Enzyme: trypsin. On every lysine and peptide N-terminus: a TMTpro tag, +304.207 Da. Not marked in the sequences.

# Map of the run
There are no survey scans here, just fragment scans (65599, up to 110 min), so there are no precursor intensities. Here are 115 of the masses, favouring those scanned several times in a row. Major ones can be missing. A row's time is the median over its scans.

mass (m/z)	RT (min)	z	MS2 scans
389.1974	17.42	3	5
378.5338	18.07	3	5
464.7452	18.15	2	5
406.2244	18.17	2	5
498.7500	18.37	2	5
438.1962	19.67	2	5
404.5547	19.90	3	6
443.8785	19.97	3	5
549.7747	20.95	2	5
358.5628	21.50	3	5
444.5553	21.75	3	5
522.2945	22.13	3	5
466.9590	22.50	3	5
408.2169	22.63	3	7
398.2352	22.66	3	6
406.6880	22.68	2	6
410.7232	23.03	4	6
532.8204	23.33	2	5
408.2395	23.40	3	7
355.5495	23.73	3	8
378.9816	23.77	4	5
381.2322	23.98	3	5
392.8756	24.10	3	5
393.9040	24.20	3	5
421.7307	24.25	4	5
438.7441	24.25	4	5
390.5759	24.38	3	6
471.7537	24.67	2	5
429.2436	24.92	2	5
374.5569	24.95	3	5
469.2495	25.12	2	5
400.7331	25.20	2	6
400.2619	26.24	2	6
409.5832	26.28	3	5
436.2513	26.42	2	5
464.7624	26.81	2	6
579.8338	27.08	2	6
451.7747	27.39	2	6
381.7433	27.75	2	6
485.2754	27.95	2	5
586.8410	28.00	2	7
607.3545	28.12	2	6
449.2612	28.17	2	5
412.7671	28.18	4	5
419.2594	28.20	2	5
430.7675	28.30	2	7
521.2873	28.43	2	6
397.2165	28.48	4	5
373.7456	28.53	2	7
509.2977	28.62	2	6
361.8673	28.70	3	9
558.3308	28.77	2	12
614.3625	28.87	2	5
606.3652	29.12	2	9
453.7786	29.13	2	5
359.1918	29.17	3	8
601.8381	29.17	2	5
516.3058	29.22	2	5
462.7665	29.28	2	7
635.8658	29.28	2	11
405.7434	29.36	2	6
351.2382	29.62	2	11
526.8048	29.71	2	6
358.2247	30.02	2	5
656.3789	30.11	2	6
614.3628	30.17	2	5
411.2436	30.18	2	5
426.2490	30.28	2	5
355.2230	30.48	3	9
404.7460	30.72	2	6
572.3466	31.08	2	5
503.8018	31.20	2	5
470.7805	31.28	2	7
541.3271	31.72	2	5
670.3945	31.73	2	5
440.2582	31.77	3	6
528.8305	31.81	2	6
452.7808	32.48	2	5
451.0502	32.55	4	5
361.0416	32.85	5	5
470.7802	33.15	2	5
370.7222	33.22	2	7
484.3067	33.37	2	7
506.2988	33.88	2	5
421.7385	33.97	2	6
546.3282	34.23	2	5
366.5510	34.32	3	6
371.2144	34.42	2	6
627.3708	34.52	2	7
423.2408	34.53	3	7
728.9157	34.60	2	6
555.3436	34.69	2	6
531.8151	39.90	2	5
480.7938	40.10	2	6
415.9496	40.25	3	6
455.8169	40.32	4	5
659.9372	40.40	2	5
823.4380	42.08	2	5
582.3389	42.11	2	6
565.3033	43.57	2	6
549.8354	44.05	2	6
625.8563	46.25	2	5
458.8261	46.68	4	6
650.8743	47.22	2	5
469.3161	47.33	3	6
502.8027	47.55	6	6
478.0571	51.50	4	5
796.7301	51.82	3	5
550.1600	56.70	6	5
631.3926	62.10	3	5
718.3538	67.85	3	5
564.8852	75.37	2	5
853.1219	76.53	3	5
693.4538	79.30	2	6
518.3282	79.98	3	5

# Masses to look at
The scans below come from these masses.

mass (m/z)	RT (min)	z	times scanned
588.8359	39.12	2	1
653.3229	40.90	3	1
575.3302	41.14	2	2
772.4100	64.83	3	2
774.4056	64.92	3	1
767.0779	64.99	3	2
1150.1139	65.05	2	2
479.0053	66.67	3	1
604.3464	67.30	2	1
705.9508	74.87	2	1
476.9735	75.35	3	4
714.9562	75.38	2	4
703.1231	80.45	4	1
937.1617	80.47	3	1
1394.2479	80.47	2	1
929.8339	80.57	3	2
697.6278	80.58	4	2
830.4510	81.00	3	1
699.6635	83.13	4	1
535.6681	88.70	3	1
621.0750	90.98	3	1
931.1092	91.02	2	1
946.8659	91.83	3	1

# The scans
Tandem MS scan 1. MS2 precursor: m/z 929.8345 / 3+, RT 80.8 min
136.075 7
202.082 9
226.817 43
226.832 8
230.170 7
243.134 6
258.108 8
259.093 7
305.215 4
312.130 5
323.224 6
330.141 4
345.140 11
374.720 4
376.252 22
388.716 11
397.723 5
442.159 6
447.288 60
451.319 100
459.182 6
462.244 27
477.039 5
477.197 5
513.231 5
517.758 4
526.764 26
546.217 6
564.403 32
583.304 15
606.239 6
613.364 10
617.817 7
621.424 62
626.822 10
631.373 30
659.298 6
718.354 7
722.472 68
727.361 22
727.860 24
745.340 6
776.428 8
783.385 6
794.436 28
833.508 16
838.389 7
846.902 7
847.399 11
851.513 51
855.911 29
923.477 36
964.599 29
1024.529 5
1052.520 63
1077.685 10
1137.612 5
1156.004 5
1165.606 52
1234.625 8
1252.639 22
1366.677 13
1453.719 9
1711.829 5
Annotation: 136.075 (Imm-Y) | 202.082 (int(SN)) | 243.134 (int(EL)) | 258.108 (int(QE)) | 259.093 (int(EE)) | 305.215 (intact tag) | 312.130 (int(NSQ-H2O)) | 330.141 (int(NSQ)) | 345.140 (int(SQE)) | 376.252 (b1) | 447.288 (b2) | 451.319 (y1) | 459.182 (int(NSQE)) | 477.197 (int(PSYE)) | 564.403 (y2) | 606.239 (int(PSYEE)) | 613.364 (b4-H2O) | 621.424 (y3) | 631.373 (b4) | 722.472 (y4) | 776.428 (b5-H2O) | 794.436 (b5) | 833.508 (y5-H2O) | 851.513 (y5) | 923.477 (b6) | 964.599 (y6) | 1024.529 (a7) | 1052.520 (b7) | 1077.685 (y7) | 1137.612 (a8) | 1165.606 (b8) | 1234.625 (b9-H2O) | 1252.639 (b9) | 1366.677 (b10) | 1453.719 (b11)
First choice: AAPSYEELSNSQELLETGIK
ID confidence: 99%

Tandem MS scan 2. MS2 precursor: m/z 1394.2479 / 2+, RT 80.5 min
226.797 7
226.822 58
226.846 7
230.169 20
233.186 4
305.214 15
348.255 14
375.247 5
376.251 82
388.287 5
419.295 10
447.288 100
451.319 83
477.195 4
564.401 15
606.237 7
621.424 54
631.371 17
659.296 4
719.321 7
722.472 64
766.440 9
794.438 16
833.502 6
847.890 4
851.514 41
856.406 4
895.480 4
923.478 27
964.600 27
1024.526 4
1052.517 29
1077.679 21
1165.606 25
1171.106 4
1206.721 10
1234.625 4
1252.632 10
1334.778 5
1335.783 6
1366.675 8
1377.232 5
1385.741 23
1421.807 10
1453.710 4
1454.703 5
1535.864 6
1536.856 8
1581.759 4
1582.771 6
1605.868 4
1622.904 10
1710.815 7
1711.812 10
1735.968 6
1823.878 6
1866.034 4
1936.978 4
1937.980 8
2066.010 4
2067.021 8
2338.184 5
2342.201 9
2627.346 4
The same neutral mass as scan 1, at another charge and at about the same time. Recurring here: that scan's b11, y1, y2, y3, y4, y5, y6 and y7.
Annotation: 305.214 (intact tag) | 348.255 (a1) | 376.251 (b1) | 419.295 (a2) | 447.288 (b2) | 451.319 (y1) | 477.195 (int(PSYE)) | 564.401 (y2) | 606.237 (int(PSYEE)) | 621.424 (y3) | 631.371 (b4) | 719.321 (int(PSYEEL)) | 722.472 (y4) | 766.440 (a5) | 794.438 (b5) | 833.502 (y5-H2O) | 851.514 (y5) | 895.480 (a6) | 923.478 (b6) | 964.600 (y6) | 1024.526 (a7) | 1052.517 (b7) | 1077.679 (y7) | 1165.606 (b8) | 1171.106 (y18++) | 1206.721 (y8) | 1234.625 (b9-H2O) | 1252.632 (b9) | 1334.778 (y9) | 1335.783 (y9 M+1) | 1366.675 (b10) | 1385.741 (parent-NH3++) | 1421.807 (y10) | 1453.710 (b11) | 1454.703 (b11 M+1) | 1535.864 (y11) | 1536.856 (y11 M+1) | 1581.759 (b12) | 1582.771 (b12 M+1) | 1605.868 (y12-NH3) | 1622.904 (y12) | 1710.815 (b13) | 1711.812 (b13 M+1) | 1735.968 (y13) | 1823.878 (b14) | 1936.978 (b15) | 1937.980 (b15 M+1) | 2066.010 (b16) | 2067.021 (b16 M+1)
First choice: AAPSYEELSNSQELLETGIK
ID confidence: 99%

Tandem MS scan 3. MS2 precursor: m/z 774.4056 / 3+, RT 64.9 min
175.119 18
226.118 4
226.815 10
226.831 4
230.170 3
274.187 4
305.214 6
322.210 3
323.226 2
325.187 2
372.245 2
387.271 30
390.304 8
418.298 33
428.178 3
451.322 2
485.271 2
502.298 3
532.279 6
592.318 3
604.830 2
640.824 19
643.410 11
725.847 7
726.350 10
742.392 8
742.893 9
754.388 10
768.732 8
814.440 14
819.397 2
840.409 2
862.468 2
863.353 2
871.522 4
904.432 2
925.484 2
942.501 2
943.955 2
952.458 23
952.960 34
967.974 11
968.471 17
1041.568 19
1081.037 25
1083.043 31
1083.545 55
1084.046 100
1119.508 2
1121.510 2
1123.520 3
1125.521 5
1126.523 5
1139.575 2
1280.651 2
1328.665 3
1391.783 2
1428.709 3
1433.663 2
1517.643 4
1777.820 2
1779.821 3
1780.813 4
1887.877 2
Annotation: 175.119 (y1) | 274.187 (y2) | 305.214 (intact tag) | 325.187 (int(PQV)) | 387.271 (y3) | 390.304 (a1) | 418.298 (b1) | 428.178 (int(PSQD)) | 485.271 (y4-NH3) | 502.298 (y4) | 643.410 (b3) | 725.847 (y14++) | 726.350 (y14++ M+1) | 768.732 (parent-NH3+++) | 814.440 (y7) | 871.522 (b5) | 942.501 (y8) | 952.458 (y18++) | 952.960 (y18++ M+1) | 1041.568 (y9) | 1280.651 (b10) | 1433.663 (y14-NH3)
First choice: LPQVEGTGGDVQPSQDLVR with a sodium ion in place of a proton (+21.982 Da) (unlocalised)
ID confidence: 90%

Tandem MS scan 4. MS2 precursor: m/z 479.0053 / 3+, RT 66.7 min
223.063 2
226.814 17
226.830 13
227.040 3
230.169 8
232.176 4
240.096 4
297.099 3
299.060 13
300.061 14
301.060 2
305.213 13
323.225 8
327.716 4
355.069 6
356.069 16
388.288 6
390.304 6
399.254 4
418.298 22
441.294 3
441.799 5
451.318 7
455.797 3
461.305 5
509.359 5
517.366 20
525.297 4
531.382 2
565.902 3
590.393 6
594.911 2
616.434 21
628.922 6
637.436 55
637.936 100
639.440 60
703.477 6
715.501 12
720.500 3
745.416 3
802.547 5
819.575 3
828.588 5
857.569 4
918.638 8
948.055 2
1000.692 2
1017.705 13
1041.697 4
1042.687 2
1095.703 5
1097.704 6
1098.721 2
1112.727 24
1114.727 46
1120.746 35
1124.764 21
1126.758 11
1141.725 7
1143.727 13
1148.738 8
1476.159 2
Annotation: 305.213 (intact tag) | 390.304 (a1) | 418.298 (b1) | 509.359 (y6++) | 517.366 (b2) | 590.393 (y2-NH3) | 616.434 (b3) | 703.477 (y3-NH3) | 715.501 (b4) | 720.500 (y3) | 802.547 (y4-NH3) | 819.575 (y4) | 828.588 (b5) | 918.638 (y5) | 1000.692 (y6-NH3) | 1017.705 (y6)
First choice: IVVVLKR
ID confidence: 85%
Also possible: another sequence or form (15%)

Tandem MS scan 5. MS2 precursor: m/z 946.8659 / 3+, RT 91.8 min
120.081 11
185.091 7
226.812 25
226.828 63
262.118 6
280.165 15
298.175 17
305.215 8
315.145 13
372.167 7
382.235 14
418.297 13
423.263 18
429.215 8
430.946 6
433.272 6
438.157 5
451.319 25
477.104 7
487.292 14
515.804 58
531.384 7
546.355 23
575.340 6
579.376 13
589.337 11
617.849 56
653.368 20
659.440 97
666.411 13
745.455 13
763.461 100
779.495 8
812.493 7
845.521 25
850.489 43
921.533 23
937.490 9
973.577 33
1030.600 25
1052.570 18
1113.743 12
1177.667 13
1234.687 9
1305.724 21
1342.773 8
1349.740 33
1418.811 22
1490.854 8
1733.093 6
Annotation: 120.081 (Imm-F) | 185.091 (int(PS)) | 262.118 (int(GFG)) | 280.165 (int(PSL-H2O)) | 298.175 (int(PSL)) | 305.215 (intact tag) | 315.145 (int(WQ)) | 372.167 (int(WQG)) | 382.235 (y4++) | 429.215 (int(PSLM)) | 433.272 (b1) | 451.319 (y1) | 546.355 (b2) | 579.376 (y2) | 617.849 (y9-H2O++) | 659.440 (b3) | 666.411 (y3) | 745.455 (y4-H2O) | 763.461 (y4) | 845.521 (b4) | 850.489 (y5) | 921.533 (y6) | 973.577 (b5) | 1030.600 (b6) | 1052.570 (y7) | 1177.667 (b7) | 1234.687 (b8) | 1305.724 (b9) | 1349.740 (y10) | 1418.811 (b10)
First choice: QLIWQGFGALAPSLMASPSQK
ID confidence: 99%

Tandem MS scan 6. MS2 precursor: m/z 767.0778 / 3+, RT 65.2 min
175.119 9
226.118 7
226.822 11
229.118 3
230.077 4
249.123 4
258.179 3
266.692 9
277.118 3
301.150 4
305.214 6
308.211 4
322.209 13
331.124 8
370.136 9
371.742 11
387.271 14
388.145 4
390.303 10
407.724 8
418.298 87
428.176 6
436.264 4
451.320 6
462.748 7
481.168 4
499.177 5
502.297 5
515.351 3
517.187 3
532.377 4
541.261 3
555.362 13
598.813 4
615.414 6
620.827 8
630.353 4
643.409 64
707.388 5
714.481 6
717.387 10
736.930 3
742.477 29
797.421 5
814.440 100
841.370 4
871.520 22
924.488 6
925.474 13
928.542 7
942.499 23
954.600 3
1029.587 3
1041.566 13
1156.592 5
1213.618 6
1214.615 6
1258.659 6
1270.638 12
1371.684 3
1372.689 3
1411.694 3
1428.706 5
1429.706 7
Compared with scan 3, this peptide measures about 21.98 Da lighter. Recurring here: that scan's b3, b5, y1, y3, y4, y7, y8 and y9. Shifted by that mass: that scan's b10 to 1258.659.
Annotation: 175.119 (y1) | 226.118 (int(PQ)) | 229.118 (int(VE)) | 230.077 (int(GGD)) | 305.214 (intact tag) | 331.124 (int(SQD)) | 387.271 (y3) | 390.303 (a1) | 407.724 (y7++) | 418.298 (b1) | 428.176 (int(PSQD)) | 462.748 (y8-H2O++) | 502.297 (y4) | 515.351 (b2) | 541.261 (int(PSQDL)) | 615.414 (a3) | 630.353 (y5) | 643.409 (b3) | 714.481 (a4) | 717.387 (y6) | 742.477 (b4) | 797.421 (y7-NH3) | 814.440 (y7) | 871.520 (b5) | 924.488 (y8-H2O) | 925.474 (y8-NH3) | 928.542 (b6) | 942.499 (y8) | 1029.587 (b7) | 1041.566 (y9) | 1156.592 (y10) | 1213.618 (y11) | 1214.615 (y11 M+1) | 1258.659 (b10) | 1270.638 (y12) | 1371.684 (y13) | 1372.689 (y13 M+1) | 1428.706 (y14) | 1429.706 (y14 M+1)
First choice: LPQVEGTGGDVQPSQDLVR
ID confidence: 99%

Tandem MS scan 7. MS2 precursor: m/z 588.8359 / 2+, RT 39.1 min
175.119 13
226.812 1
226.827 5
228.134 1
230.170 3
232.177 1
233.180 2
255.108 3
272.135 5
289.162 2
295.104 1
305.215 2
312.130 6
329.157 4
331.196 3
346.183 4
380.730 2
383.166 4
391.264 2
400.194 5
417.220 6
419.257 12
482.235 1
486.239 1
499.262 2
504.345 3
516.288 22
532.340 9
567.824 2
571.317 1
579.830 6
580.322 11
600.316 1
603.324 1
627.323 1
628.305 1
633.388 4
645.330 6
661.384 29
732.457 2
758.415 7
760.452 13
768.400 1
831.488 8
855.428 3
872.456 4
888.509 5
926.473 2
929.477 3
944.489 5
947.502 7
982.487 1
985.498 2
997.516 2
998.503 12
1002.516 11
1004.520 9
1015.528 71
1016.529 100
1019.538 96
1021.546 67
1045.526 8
Annotation: 175.119 (y1) | 228.134 (int(VAG)) | 272.135 (y2-NH3) | 289.162 (y2) | 305.215 (intact tag) | 329.157 (y3-NH3) | 346.183 (y3) | 391.264 (a1) | 400.194 (y4-NH3) | 417.220 (y4) | 419.257 (b1) | 499.262 (y5-NH3) | 504.345 (a2) | 516.288 (y5) | 532.340 (b2) | 579.830 (parent-H2O++) | 580.322 (parent-NH3++) | 627.323 (y6-H2O) | 628.305 (y6-NH3) | 633.388 (a3) | 645.330 (y6) | 661.384 (b3) | 732.457 (a4) | 758.415 (y7) | 760.452 (b4) | 831.488 (b5) | 888.509 (b6)
First choice: NIEVAGNR
ID confidence: 99%

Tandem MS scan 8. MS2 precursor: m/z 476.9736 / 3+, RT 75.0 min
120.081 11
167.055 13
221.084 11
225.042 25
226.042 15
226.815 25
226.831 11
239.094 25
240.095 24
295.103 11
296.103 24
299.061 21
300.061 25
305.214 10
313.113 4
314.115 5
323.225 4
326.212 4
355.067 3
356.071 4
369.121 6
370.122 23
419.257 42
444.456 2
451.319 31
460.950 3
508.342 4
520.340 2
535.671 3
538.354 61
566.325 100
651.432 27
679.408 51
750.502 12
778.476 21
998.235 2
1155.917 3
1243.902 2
Annotation: 120.081 (Imm-F) | 305.214 (intact tag) | 419.257 (b1) | 451.319 (y1) | 520.340 (y2-H2O) | 538.354 (y2) | 566.325 (b2) | 651.432 (y3) | 679.408 (b3) | 750.502 (y4) | 778.476 (b4)
First choice: NFIVLSK
ID confidence: 99%

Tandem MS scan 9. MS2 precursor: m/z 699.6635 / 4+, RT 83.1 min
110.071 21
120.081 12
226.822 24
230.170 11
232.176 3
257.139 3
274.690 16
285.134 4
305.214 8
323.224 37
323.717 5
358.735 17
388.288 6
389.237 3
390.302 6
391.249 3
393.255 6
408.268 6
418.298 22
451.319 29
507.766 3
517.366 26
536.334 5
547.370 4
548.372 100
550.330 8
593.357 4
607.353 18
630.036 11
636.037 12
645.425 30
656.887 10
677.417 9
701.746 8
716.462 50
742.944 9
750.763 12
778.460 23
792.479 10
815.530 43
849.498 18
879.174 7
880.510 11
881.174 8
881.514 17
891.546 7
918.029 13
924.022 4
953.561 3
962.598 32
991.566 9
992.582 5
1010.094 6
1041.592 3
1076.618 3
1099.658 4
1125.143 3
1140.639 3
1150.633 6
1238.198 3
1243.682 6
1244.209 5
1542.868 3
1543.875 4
Annotation: 305.214 (intact tag) | 390.302 (a1) | 418.298 (b1) | 451.319 (y1) | 517.366 (b2) | 645.425 (b3) | 716.462 (b4) | 815.530 (b5)
First choice: LVQAVPETQVIPVYVGGEASK at M+3
ID confidence: 80%
Also possible: another sequence or form (20%)

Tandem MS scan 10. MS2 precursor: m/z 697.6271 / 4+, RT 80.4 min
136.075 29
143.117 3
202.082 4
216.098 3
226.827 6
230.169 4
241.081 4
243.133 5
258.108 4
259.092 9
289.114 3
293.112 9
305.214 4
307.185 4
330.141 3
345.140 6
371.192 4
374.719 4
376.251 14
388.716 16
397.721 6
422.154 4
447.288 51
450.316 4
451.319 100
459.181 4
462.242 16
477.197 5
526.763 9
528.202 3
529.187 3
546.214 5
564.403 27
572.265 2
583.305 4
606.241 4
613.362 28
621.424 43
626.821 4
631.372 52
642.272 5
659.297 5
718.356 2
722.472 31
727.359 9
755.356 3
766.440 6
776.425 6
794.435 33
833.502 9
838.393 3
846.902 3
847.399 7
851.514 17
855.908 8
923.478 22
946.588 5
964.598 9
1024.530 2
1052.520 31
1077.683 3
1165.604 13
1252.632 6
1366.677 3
The same neutral mass as scan 2, at another charge and at about the same time. The peaks in common include that scan's b10, y1, y2, y3, y4, y5, y6 and y7.
Annotation: 136.075 (Imm-Y) | 202.082 (int(SN)) | 216.098 (int(SQ)) | 241.081 (int(EE-H2O)) | 243.133 (int(EL)) | 258.108 (int(QE)) | 259.092 (int(EE)) | 289.114 (int(SNS)) | 293.112 (int(YE)) | 305.214 (intact tag) | 330.141 (int(NSQ)) | 345.140 (int(SQE)) | 371.192 (int(QEL)) | 376.251 (b1) | 422.154 (int(YEE)) | 447.288 (b2) | 451.319 (y1) | 459.181 (int(NSQE)) | 477.197 (int(PSYE)) | 564.403 (y2) | 606.241 (int(PSYEE)) | 613.362 (b4-H2O) | 621.424 (y3) | 631.372 (b4) | 722.472 (y4) | 766.440 (a5) | 776.425 (b5-H2O) | 794.435 (b5) | 833.502 (y5-H2O) | 851.514 (y5) | 923.478 (b6) | 946.588 (y6-H2O) | 964.598 (y6) | 1024.530 (a7) | 1052.520 (b7) | 1077.683 (y7) | 1165.604 (b8) | 1252.632 (b9) | 1366.677 (b10)
First choice: AAPSYEELSNSQELLETGIK
ID confidence: 99%

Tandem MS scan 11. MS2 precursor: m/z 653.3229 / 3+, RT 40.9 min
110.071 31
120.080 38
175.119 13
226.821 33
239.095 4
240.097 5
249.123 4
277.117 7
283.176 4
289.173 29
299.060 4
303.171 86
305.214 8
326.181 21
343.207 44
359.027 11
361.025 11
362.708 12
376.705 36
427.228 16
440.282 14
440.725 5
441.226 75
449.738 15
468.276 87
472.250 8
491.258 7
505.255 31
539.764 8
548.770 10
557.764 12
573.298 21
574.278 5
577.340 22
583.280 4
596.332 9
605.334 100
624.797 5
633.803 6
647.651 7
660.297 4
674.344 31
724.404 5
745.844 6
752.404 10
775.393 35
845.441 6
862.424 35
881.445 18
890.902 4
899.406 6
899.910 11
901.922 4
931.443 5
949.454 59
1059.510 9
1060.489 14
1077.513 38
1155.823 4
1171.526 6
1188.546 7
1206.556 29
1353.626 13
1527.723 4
Annotation: 110.071 (Imm-H) | 120.080 (Imm-F) | 175.119 (y1) | 249.123 (int(FE-CO)) | 277.117 (int(FE)) | 303.171 (b2++) | 305.214 (intact tag) | 326.181 (y3-NH3) | 343.207 (y3) | 376.705 (b3++) | 440.282 (a1) | 441.226 (b4++) | 468.276 (b1) | 472.250 (y4) | 505.255 (b5++) | 539.764 (b6-H2O++) | 548.770 (b6++) | 573.298 (y5) | 577.340 (a2) | 583.280 (b7-H2O++) | 605.334 (b2) | 633.803 (b8-H2O++) | 647.651 (parent-NH3+++) | 674.344 (y6) | 724.404 (a3) | 745.844 (y13++) | 752.404 (b3) | 775.393 (y7) | 862.424 (y8) | 881.445 (b4) | 931.443 (y9-H2O) | 949.454 (y9) | 1059.510 (y10-H2O) | 1060.489 (y10-NH3) | 1077.513 (y10) | 1188.546 (y11-H2O) | 1206.556 (y11) | 1353.626 (y12)
First choice: YHFEQSSTTTQ(+0.98)PAR
ID confidence: 99%

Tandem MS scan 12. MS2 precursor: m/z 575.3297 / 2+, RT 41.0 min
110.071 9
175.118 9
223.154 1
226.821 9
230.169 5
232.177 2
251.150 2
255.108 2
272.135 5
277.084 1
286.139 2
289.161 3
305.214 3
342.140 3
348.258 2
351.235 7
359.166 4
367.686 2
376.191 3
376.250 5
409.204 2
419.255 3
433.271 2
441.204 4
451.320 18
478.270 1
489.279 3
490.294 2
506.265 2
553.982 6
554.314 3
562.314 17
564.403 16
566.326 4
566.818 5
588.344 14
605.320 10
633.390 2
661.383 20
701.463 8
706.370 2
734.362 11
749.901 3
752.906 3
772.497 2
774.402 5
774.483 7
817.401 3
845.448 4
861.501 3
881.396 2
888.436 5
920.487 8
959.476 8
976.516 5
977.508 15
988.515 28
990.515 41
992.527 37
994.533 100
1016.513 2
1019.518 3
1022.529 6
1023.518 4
Annotation: 175.118 (y1) | 272.135 (y2-NH3) | 286.139 (int(GEV)) | 289.161 (y2) | 305.214 (intact tag) | 348.258 (a1) | 359.166 (y3-NH3) | 376.191 (y3) | 376.250 (b1) | 433.271 (b2) | 489.279 (y4) | 562.314 (b3) | 566.326 (parent-H2O++) | 566.818 (parent-NH3++) | 588.344 (y5) | 633.390 (a4) | 661.383 (b4) | 774.402 (y7) | 861.501 (b6)
First choice: AGEVLSNR
ID confidence: 99%

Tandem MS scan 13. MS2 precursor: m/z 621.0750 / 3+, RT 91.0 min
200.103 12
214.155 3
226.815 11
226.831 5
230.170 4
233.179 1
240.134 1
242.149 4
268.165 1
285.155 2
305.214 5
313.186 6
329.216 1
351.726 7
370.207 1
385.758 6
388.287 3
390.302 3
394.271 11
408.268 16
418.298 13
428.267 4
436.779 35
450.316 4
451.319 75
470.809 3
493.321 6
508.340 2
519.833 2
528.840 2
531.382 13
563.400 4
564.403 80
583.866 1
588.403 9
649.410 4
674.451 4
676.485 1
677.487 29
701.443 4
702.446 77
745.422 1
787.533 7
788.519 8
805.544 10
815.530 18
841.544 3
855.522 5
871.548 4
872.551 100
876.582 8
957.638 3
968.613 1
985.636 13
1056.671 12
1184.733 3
Annotation: 200.103 (int(AQ)) | 214.155 (int(QL-CO)) | 242.149 (int(QL)) | 285.155 (int(LGN)) | 305.214 (intact tag) | 313.186 (int(IAQ)) | 370.207 (int(GIAQ)) | 390.302 (a1) | 418.298 (b1) | 451.319 (y1) | 531.382 (b2) | 564.403 (y2) | 588.403 (b3) | 674.451 (a4) | 677.487 (y3) | 702.446 (b4) | 787.533 (y4-H2O) | 788.519 (y4-NH3) | 805.544 (y4) | 815.530 (b5) | 855.522 (b6-NH3) | 872.551 (b6) | 876.582 (y5) | 957.638 (a7) | 968.613 (b7-NH3) | 985.636 (b7) | 1056.671 (b8) | 1184.733 (b9)
First choice: LLGNIGIAQLIK
ID confidence: 80%
Also possible: LIGNIGIAQLIK (20%)
The sequence fits with Ile and with Leu.

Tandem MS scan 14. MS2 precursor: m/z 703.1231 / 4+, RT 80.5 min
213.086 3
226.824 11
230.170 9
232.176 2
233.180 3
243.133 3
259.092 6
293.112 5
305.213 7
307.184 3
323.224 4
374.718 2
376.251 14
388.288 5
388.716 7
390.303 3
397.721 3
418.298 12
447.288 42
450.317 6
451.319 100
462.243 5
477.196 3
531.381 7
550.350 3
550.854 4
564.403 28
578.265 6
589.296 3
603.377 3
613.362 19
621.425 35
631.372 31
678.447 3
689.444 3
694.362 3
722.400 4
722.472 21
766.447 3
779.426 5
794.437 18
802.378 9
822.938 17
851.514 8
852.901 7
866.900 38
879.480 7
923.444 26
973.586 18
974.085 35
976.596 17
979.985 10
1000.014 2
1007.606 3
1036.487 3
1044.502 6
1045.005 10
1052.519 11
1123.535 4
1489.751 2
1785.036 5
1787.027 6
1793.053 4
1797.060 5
Against scan 1, the neutral mass is about 21.98 Da heavier. Recurring here: that scan's b4, b5, b7, y1, y2, y3, y4 and y5.
Annotation: 243.133 (int(EL)) | 259.092 (int(EE)) | 293.112 (int(YE)) | 305.213 (intact tag) | 376.251 (b1) | 447.288 (b2) | 451.319 (y1) | 477.196 (int(PSYE)) | 564.403 (y2) | 603.377 (a4) | 613.362 (b4-H2O) | 621.425 (y3) | 631.372 (b4) | 722.400 (y10++) | 722.472 (y4) | 779.426 (y11++) | 794.437 (b5) | 822.938 (y12++) | 851.514 (y5) | 879.480 (y13++) | 1000.014 (y15-NH3++) | 1052.519 (b7)
First choice: AAPSYEELSNSQELLETGIK with a sodium ion in place of a proton (+21.982 Da) (unlocalised)
ID confidence: 90%

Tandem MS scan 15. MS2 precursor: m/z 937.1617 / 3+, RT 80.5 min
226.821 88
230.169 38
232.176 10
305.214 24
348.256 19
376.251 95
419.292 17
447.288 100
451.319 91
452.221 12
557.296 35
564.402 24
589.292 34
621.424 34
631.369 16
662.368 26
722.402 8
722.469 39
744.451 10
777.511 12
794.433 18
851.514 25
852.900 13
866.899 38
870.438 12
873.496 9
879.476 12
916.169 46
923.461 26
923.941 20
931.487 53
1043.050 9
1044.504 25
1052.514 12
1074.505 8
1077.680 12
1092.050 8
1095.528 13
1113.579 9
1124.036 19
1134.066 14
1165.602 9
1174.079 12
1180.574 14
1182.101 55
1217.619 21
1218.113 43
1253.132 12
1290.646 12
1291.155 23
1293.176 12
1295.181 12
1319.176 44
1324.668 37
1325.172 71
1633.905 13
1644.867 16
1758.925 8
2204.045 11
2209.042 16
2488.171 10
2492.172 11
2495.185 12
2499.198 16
The same neutral mass as scan 14, in a different charge state and at about the same time. Shared peaks include that scan's b7, y1, y2, y3, y4, y5, y10++ and y13++.
Annotation: 305.214 (intact tag) | 348.256 (a1) | 376.251 (b1) | 419.292 (a2) | 447.288 (b2) | 451.319 (y1) | 564.402 (y2) | 621.424 (y3) | 631.369 (b4) | 722.402 (y10++) | 722.469 (y4) | 794.433 (b5) | 851.514 (y5) | 879.476 (y13++) | 931.487 (parent-NH3+++) | 1052.514 (b7) | 1077.680 (y7) | 1165.602 (b8) | 1182.101 (y18++) | 1217.619 (y19++) | 1218.113 (y19++ M+1) | 1644.867 (y12)
First choice: AAPSYEELSNSQELLETGIK with a sodium ion in place of a proton (+21.982 Da); the site is not settled
ID confidence: 90%

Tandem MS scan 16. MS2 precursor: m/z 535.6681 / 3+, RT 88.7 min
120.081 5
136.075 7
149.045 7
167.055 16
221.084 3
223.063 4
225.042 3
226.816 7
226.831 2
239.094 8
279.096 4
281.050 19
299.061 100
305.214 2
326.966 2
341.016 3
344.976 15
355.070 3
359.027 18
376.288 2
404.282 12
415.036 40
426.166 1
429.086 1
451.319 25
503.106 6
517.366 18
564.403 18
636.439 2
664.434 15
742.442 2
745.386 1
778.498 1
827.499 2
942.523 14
Annotation: 120.081 (Imm-F) | 136.075 (Imm-Y) | 305.214 (intact tag) | 376.288 (a1) | 404.282 (b1) | 426.166 (int(FYD)) | 451.319 (y1) | 517.366 (b2) | 564.403 (y2) | 636.439 (a3) | 664.434 (b3) | 778.498 (y4) | 827.499 (b4) | 942.523 (b5)
First choice: VLFYDVLK
ID confidence: 99%

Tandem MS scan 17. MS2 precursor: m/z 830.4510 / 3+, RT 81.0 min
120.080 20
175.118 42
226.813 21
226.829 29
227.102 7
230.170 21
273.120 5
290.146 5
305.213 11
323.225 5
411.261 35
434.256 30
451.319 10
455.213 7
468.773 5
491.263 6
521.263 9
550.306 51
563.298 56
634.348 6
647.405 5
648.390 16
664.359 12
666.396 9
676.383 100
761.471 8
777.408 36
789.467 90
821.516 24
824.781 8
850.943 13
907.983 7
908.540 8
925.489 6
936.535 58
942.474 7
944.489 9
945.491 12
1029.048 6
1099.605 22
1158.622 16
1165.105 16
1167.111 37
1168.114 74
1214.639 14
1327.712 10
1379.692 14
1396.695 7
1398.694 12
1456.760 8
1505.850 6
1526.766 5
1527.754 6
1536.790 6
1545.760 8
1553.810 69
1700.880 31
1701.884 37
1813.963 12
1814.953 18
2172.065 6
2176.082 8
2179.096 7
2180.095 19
Annotation: 120.080 (Imm-F) | 175.118 (y1) | 227.102 (int(PE)) | 273.120 (y2-NH3) | 290.146 (y2) | 305.213 (intact tag) | 411.261 (y4++) | 434.256 (b1) | 455.213 (int(PEID)) | 468.773 (y5++) | 550.306 (y6++) | 563.298 (b2) | 647.405 (int(DKV)) | 648.390 (a3) | 664.359 (y8++) | 676.383 (b3) | 761.471 (a4) | 777.408 (y10++) | 789.467 (b4) | 821.516 (y4) | 824.781 (parent-NH3+++) | 850.943 (y11++) | 908.540 (a5) | 936.535 (b5) | 1099.605 (y6) | 1214.639 (y7) | 1327.712 (y8) | 1456.760 (y9) | 1536.790 (b10-NH3) | 1553.810 (b10) | 1700.880 (y11) | 1701.884 (y11 M+1) | 1813.963 (y12) | 1814.953 (y12 M+1)
First choice: EQ(+0.98)IIFPEIDYDKVDR
ID confidence: 99%

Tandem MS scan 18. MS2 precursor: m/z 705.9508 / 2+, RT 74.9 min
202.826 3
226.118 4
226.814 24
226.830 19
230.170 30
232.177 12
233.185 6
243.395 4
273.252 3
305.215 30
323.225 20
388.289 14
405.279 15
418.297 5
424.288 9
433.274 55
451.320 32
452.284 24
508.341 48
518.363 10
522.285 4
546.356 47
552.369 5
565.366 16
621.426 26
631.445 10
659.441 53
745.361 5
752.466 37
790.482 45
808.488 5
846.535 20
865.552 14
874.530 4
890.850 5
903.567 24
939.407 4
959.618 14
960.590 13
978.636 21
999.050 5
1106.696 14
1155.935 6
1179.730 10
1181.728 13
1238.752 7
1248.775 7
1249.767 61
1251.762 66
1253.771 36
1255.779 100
Annotation: 305.215 (intact tag) | 405.279 (a1) | 433.274 (b1) | 451.320 (y1) | 508.341 (y2) | 518.363 (a2) | 546.356 (b2) | 621.426 (y3) | 631.445 (a3) | 659.441 (b3) | 752.466 (y4) | 790.482 (b4) | 865.552 (y5) | 903.567 (b5) | 960.590 (b6) | 978.636 (y6)
First choice: QLIMLGK
ID confidence: 99%

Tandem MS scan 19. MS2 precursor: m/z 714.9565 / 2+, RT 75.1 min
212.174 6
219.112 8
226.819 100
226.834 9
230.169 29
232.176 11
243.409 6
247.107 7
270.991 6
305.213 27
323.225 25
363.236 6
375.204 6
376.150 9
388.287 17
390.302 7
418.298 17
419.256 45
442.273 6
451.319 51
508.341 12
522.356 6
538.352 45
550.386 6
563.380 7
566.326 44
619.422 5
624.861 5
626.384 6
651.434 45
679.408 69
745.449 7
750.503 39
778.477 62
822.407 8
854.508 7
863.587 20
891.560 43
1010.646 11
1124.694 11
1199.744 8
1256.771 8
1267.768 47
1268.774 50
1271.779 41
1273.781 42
Same neutral mass as scan 8, at another charge and at about the same time. Shared peaks include that scan's b1, b2, b3, b4, y1, y2, y3 and y4.
Annotation: 305.213 (intact tag) | 419.256 (b1) | 451.319 (y1) | 538.352 (y2) | 566.326 (b2) | 651.434 (y3) | 679.408 (b3) | 750.503 (y4) | 778.477 (b4) | 863.587 (y5) | 891.560 (b5) | 1010.646 (y6)
First choice: NFIVLSK
ID confidence: 99%

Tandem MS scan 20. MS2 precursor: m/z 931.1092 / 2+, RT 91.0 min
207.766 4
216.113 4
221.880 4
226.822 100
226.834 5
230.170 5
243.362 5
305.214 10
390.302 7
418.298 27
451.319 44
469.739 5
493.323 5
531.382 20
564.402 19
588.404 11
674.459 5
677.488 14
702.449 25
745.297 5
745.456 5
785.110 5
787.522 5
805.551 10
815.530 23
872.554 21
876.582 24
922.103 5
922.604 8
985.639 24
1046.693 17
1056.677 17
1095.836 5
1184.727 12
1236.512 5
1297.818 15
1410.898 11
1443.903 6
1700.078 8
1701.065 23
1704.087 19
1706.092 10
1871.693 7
Annotation: 305.214 (intact tag) | 390.302 (a1) | 418.298 (b1) | 451.319 (y1) | 531.382 (b2) | 564.402 (y2) | 588.404 (b3) | 677.488 (y3) | 702.449 (b4) | 805.551 (y4) | 815.530 (b5) | 872.554 (b6) | 876.582 (y5) | 922.103 (parent-H2O++) | 922.604 (parent-NH3++) | 985.639 (b7) | 1046.693 (y7) | 1056.677 (b8) | 1184.727 (b9) | 1297.818 (b10) | 1410.898 (b11) | 1443.903 (y11)
First choice: LLGNIGIAQLIK
ID confidence: 80%
Also possible: LIGNIGIAQLIK (20%)
The sequence fits with Ile and with Leu.

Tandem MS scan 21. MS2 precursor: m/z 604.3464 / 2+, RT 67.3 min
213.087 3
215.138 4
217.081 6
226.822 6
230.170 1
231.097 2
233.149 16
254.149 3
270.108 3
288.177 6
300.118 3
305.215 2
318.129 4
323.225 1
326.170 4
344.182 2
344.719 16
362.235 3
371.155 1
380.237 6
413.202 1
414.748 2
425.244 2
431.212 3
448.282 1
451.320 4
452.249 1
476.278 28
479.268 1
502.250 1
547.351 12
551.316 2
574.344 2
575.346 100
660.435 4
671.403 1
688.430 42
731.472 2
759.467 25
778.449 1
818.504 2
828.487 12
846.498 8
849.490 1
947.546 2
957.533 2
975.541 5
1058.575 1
Annotation: 213.087 (int(ET-H2O)) | 215.138 (y2-H2O) | 217.081 (int(SE)) | 231.097 (int(ET)) | 233.149 (y2) | 300.118 (int(SET-H2O)) | 305.215 (intact tag) | 318.129 (int(SET)) | 344.182 (y3-H2O) | 362.235 (b1) | 431.212 (y4-H2O) | 448.282 (a2) | 476.278 (b2) | 502.250 (y5-H2O) | 547.351 (a3) | 575.346 (b3) | 660.435 (a4) | 671.403 (b4-NH3) | 688.430 (b4) | 731.472 (a5) | 759.467 (b5) | 818.504 (a6) | 828.487 (b6-H2O) | 846.498 (b6) | 947.546 (a7) | 957.533 (b7-H2O) | 975.541 (b7) | 1058.575 (b8-H2O)
First choice: GNVLASETL
ID confidence: 99%

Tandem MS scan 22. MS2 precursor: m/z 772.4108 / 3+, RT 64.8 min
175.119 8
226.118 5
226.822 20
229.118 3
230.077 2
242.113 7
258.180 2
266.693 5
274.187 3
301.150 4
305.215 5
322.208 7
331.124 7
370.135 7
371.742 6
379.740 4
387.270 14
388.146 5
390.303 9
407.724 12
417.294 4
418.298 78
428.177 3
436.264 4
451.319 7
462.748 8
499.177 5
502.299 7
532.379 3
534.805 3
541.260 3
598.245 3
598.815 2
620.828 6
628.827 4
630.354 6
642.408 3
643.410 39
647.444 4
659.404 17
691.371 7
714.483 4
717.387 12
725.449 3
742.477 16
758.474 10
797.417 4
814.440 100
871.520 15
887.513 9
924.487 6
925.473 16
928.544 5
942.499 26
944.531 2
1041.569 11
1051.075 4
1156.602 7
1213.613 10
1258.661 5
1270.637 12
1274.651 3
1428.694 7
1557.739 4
Annotation: nothing assigned
First choice: no peptide assigned

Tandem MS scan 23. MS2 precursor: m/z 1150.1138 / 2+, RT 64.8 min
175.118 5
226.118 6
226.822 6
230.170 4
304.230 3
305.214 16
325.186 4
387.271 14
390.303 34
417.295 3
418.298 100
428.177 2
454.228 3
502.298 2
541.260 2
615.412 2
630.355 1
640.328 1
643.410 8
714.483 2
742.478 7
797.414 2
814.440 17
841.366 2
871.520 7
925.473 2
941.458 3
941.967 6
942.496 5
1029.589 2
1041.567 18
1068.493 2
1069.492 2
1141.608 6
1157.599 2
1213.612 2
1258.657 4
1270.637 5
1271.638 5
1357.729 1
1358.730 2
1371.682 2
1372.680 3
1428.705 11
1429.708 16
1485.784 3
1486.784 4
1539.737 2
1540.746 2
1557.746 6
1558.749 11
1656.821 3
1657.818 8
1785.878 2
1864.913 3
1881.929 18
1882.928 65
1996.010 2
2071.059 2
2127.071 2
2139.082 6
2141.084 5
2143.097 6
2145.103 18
The same neutral mass as scan 6, in a different charge state and at about the same time. The peaks in common include scan 6's y5, y7, y8, y9, y11, y12, y13 and y14.
Annotation: 175.118 (y1) | 226.118 (int(PQ)) | 305.214 (intact tag) | 325.186 (int(PQV)) | 387.271 (y3) | 390.303 (a1) | 418.298 (b1) | 428.177 (int(PSQD)) | 454.228 (int(PQVE)) | 502.298 (y4) | 541.260 (int(PSQDL)) | 615.412 (a3) | 630.355 (y5) | 640.328 (int(PSQDLV)) | 643.410 (b3) | 714.483 (a4) | 742.478 (b4) | 797.414 (y7-NH3) | 814.440 (y7) | 871.520 (b5) | 925.473 (y8-NH3) | 941.458 (y18++) | 942.496 (y8) | 1029.589 (b7) | 1041.567 (y9) | 1141.608 (parent-NH3++) | 1213.612 (y11) | 1258.657 (b10) | 1270.637 (y12) | 1271.638 (y12 M+1) | 1357.729 (b11) | 1358.730 (b11 M+1) | 1371.682 (y13) | 1372.680 (y13 M+1) | 1428.705 (y14) | 1429.708 (y14 M+1) | 1485.784 (b12) | 1486.784 (b12 M+1) | 1539.737 (y15-H2O) | 1540.746 (y15-H2O M+1) | 1557.746 (y15) | 1558.749 (y15 M+1) | 1656.821 (y16) | 1864.913 (y18-NH3) | 1881.929 (y18)
First choice: LPQVEGTGGDVQPSQDLVR
ID confidence: 99%

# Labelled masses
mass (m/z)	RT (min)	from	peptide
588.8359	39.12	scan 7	NIEVAGNR
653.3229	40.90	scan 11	YHFEQSSTTTQ(+0.98)PAR
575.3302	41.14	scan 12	AGEVLSNR
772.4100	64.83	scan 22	not assigned
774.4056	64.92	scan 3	LPQVEGTGGDVQPSQDLVR plus a sodium ion in place of a proton (+21.982 Da), site not determined
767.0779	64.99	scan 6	LPQVEGTGGDVQPSQDLVR
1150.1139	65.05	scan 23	LPQVEGTGGDVQPSQDLVR
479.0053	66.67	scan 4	IVVVLKR
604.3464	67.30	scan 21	GNVLASETL
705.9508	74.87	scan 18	QLIMLGK
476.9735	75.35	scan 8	NFIVLSK
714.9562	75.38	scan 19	NFIVLSK
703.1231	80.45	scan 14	AAPSYEELSNSQELLETGIK plus a sodium ion in place of a proton (+21.982 Da), site not determined
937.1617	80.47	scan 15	AAPSYEELSNSQELLETGIK + a sodium ion in place of a proton (+21.982 Da) (site open)
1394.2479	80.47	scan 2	AAPSYEELSNSQELLETGIK
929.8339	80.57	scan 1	AAPSYEELSNSQELLETGIK
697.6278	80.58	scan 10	AAPSYEELSNSQELLETGIK
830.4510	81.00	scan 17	EQ(+0.98)IIFPEIDYDKVDR
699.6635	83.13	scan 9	LVQAVPETQVIPVYVGGEASK at M+3 (uncertain)
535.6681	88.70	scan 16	VLFYDVLK
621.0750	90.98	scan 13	LLGNIGIAQLIK (I or L uncertain)
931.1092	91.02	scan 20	LLGNIGIAQLIK (I or L uncertain)
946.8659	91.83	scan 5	QLIWQGFGALAPSLMASPSQK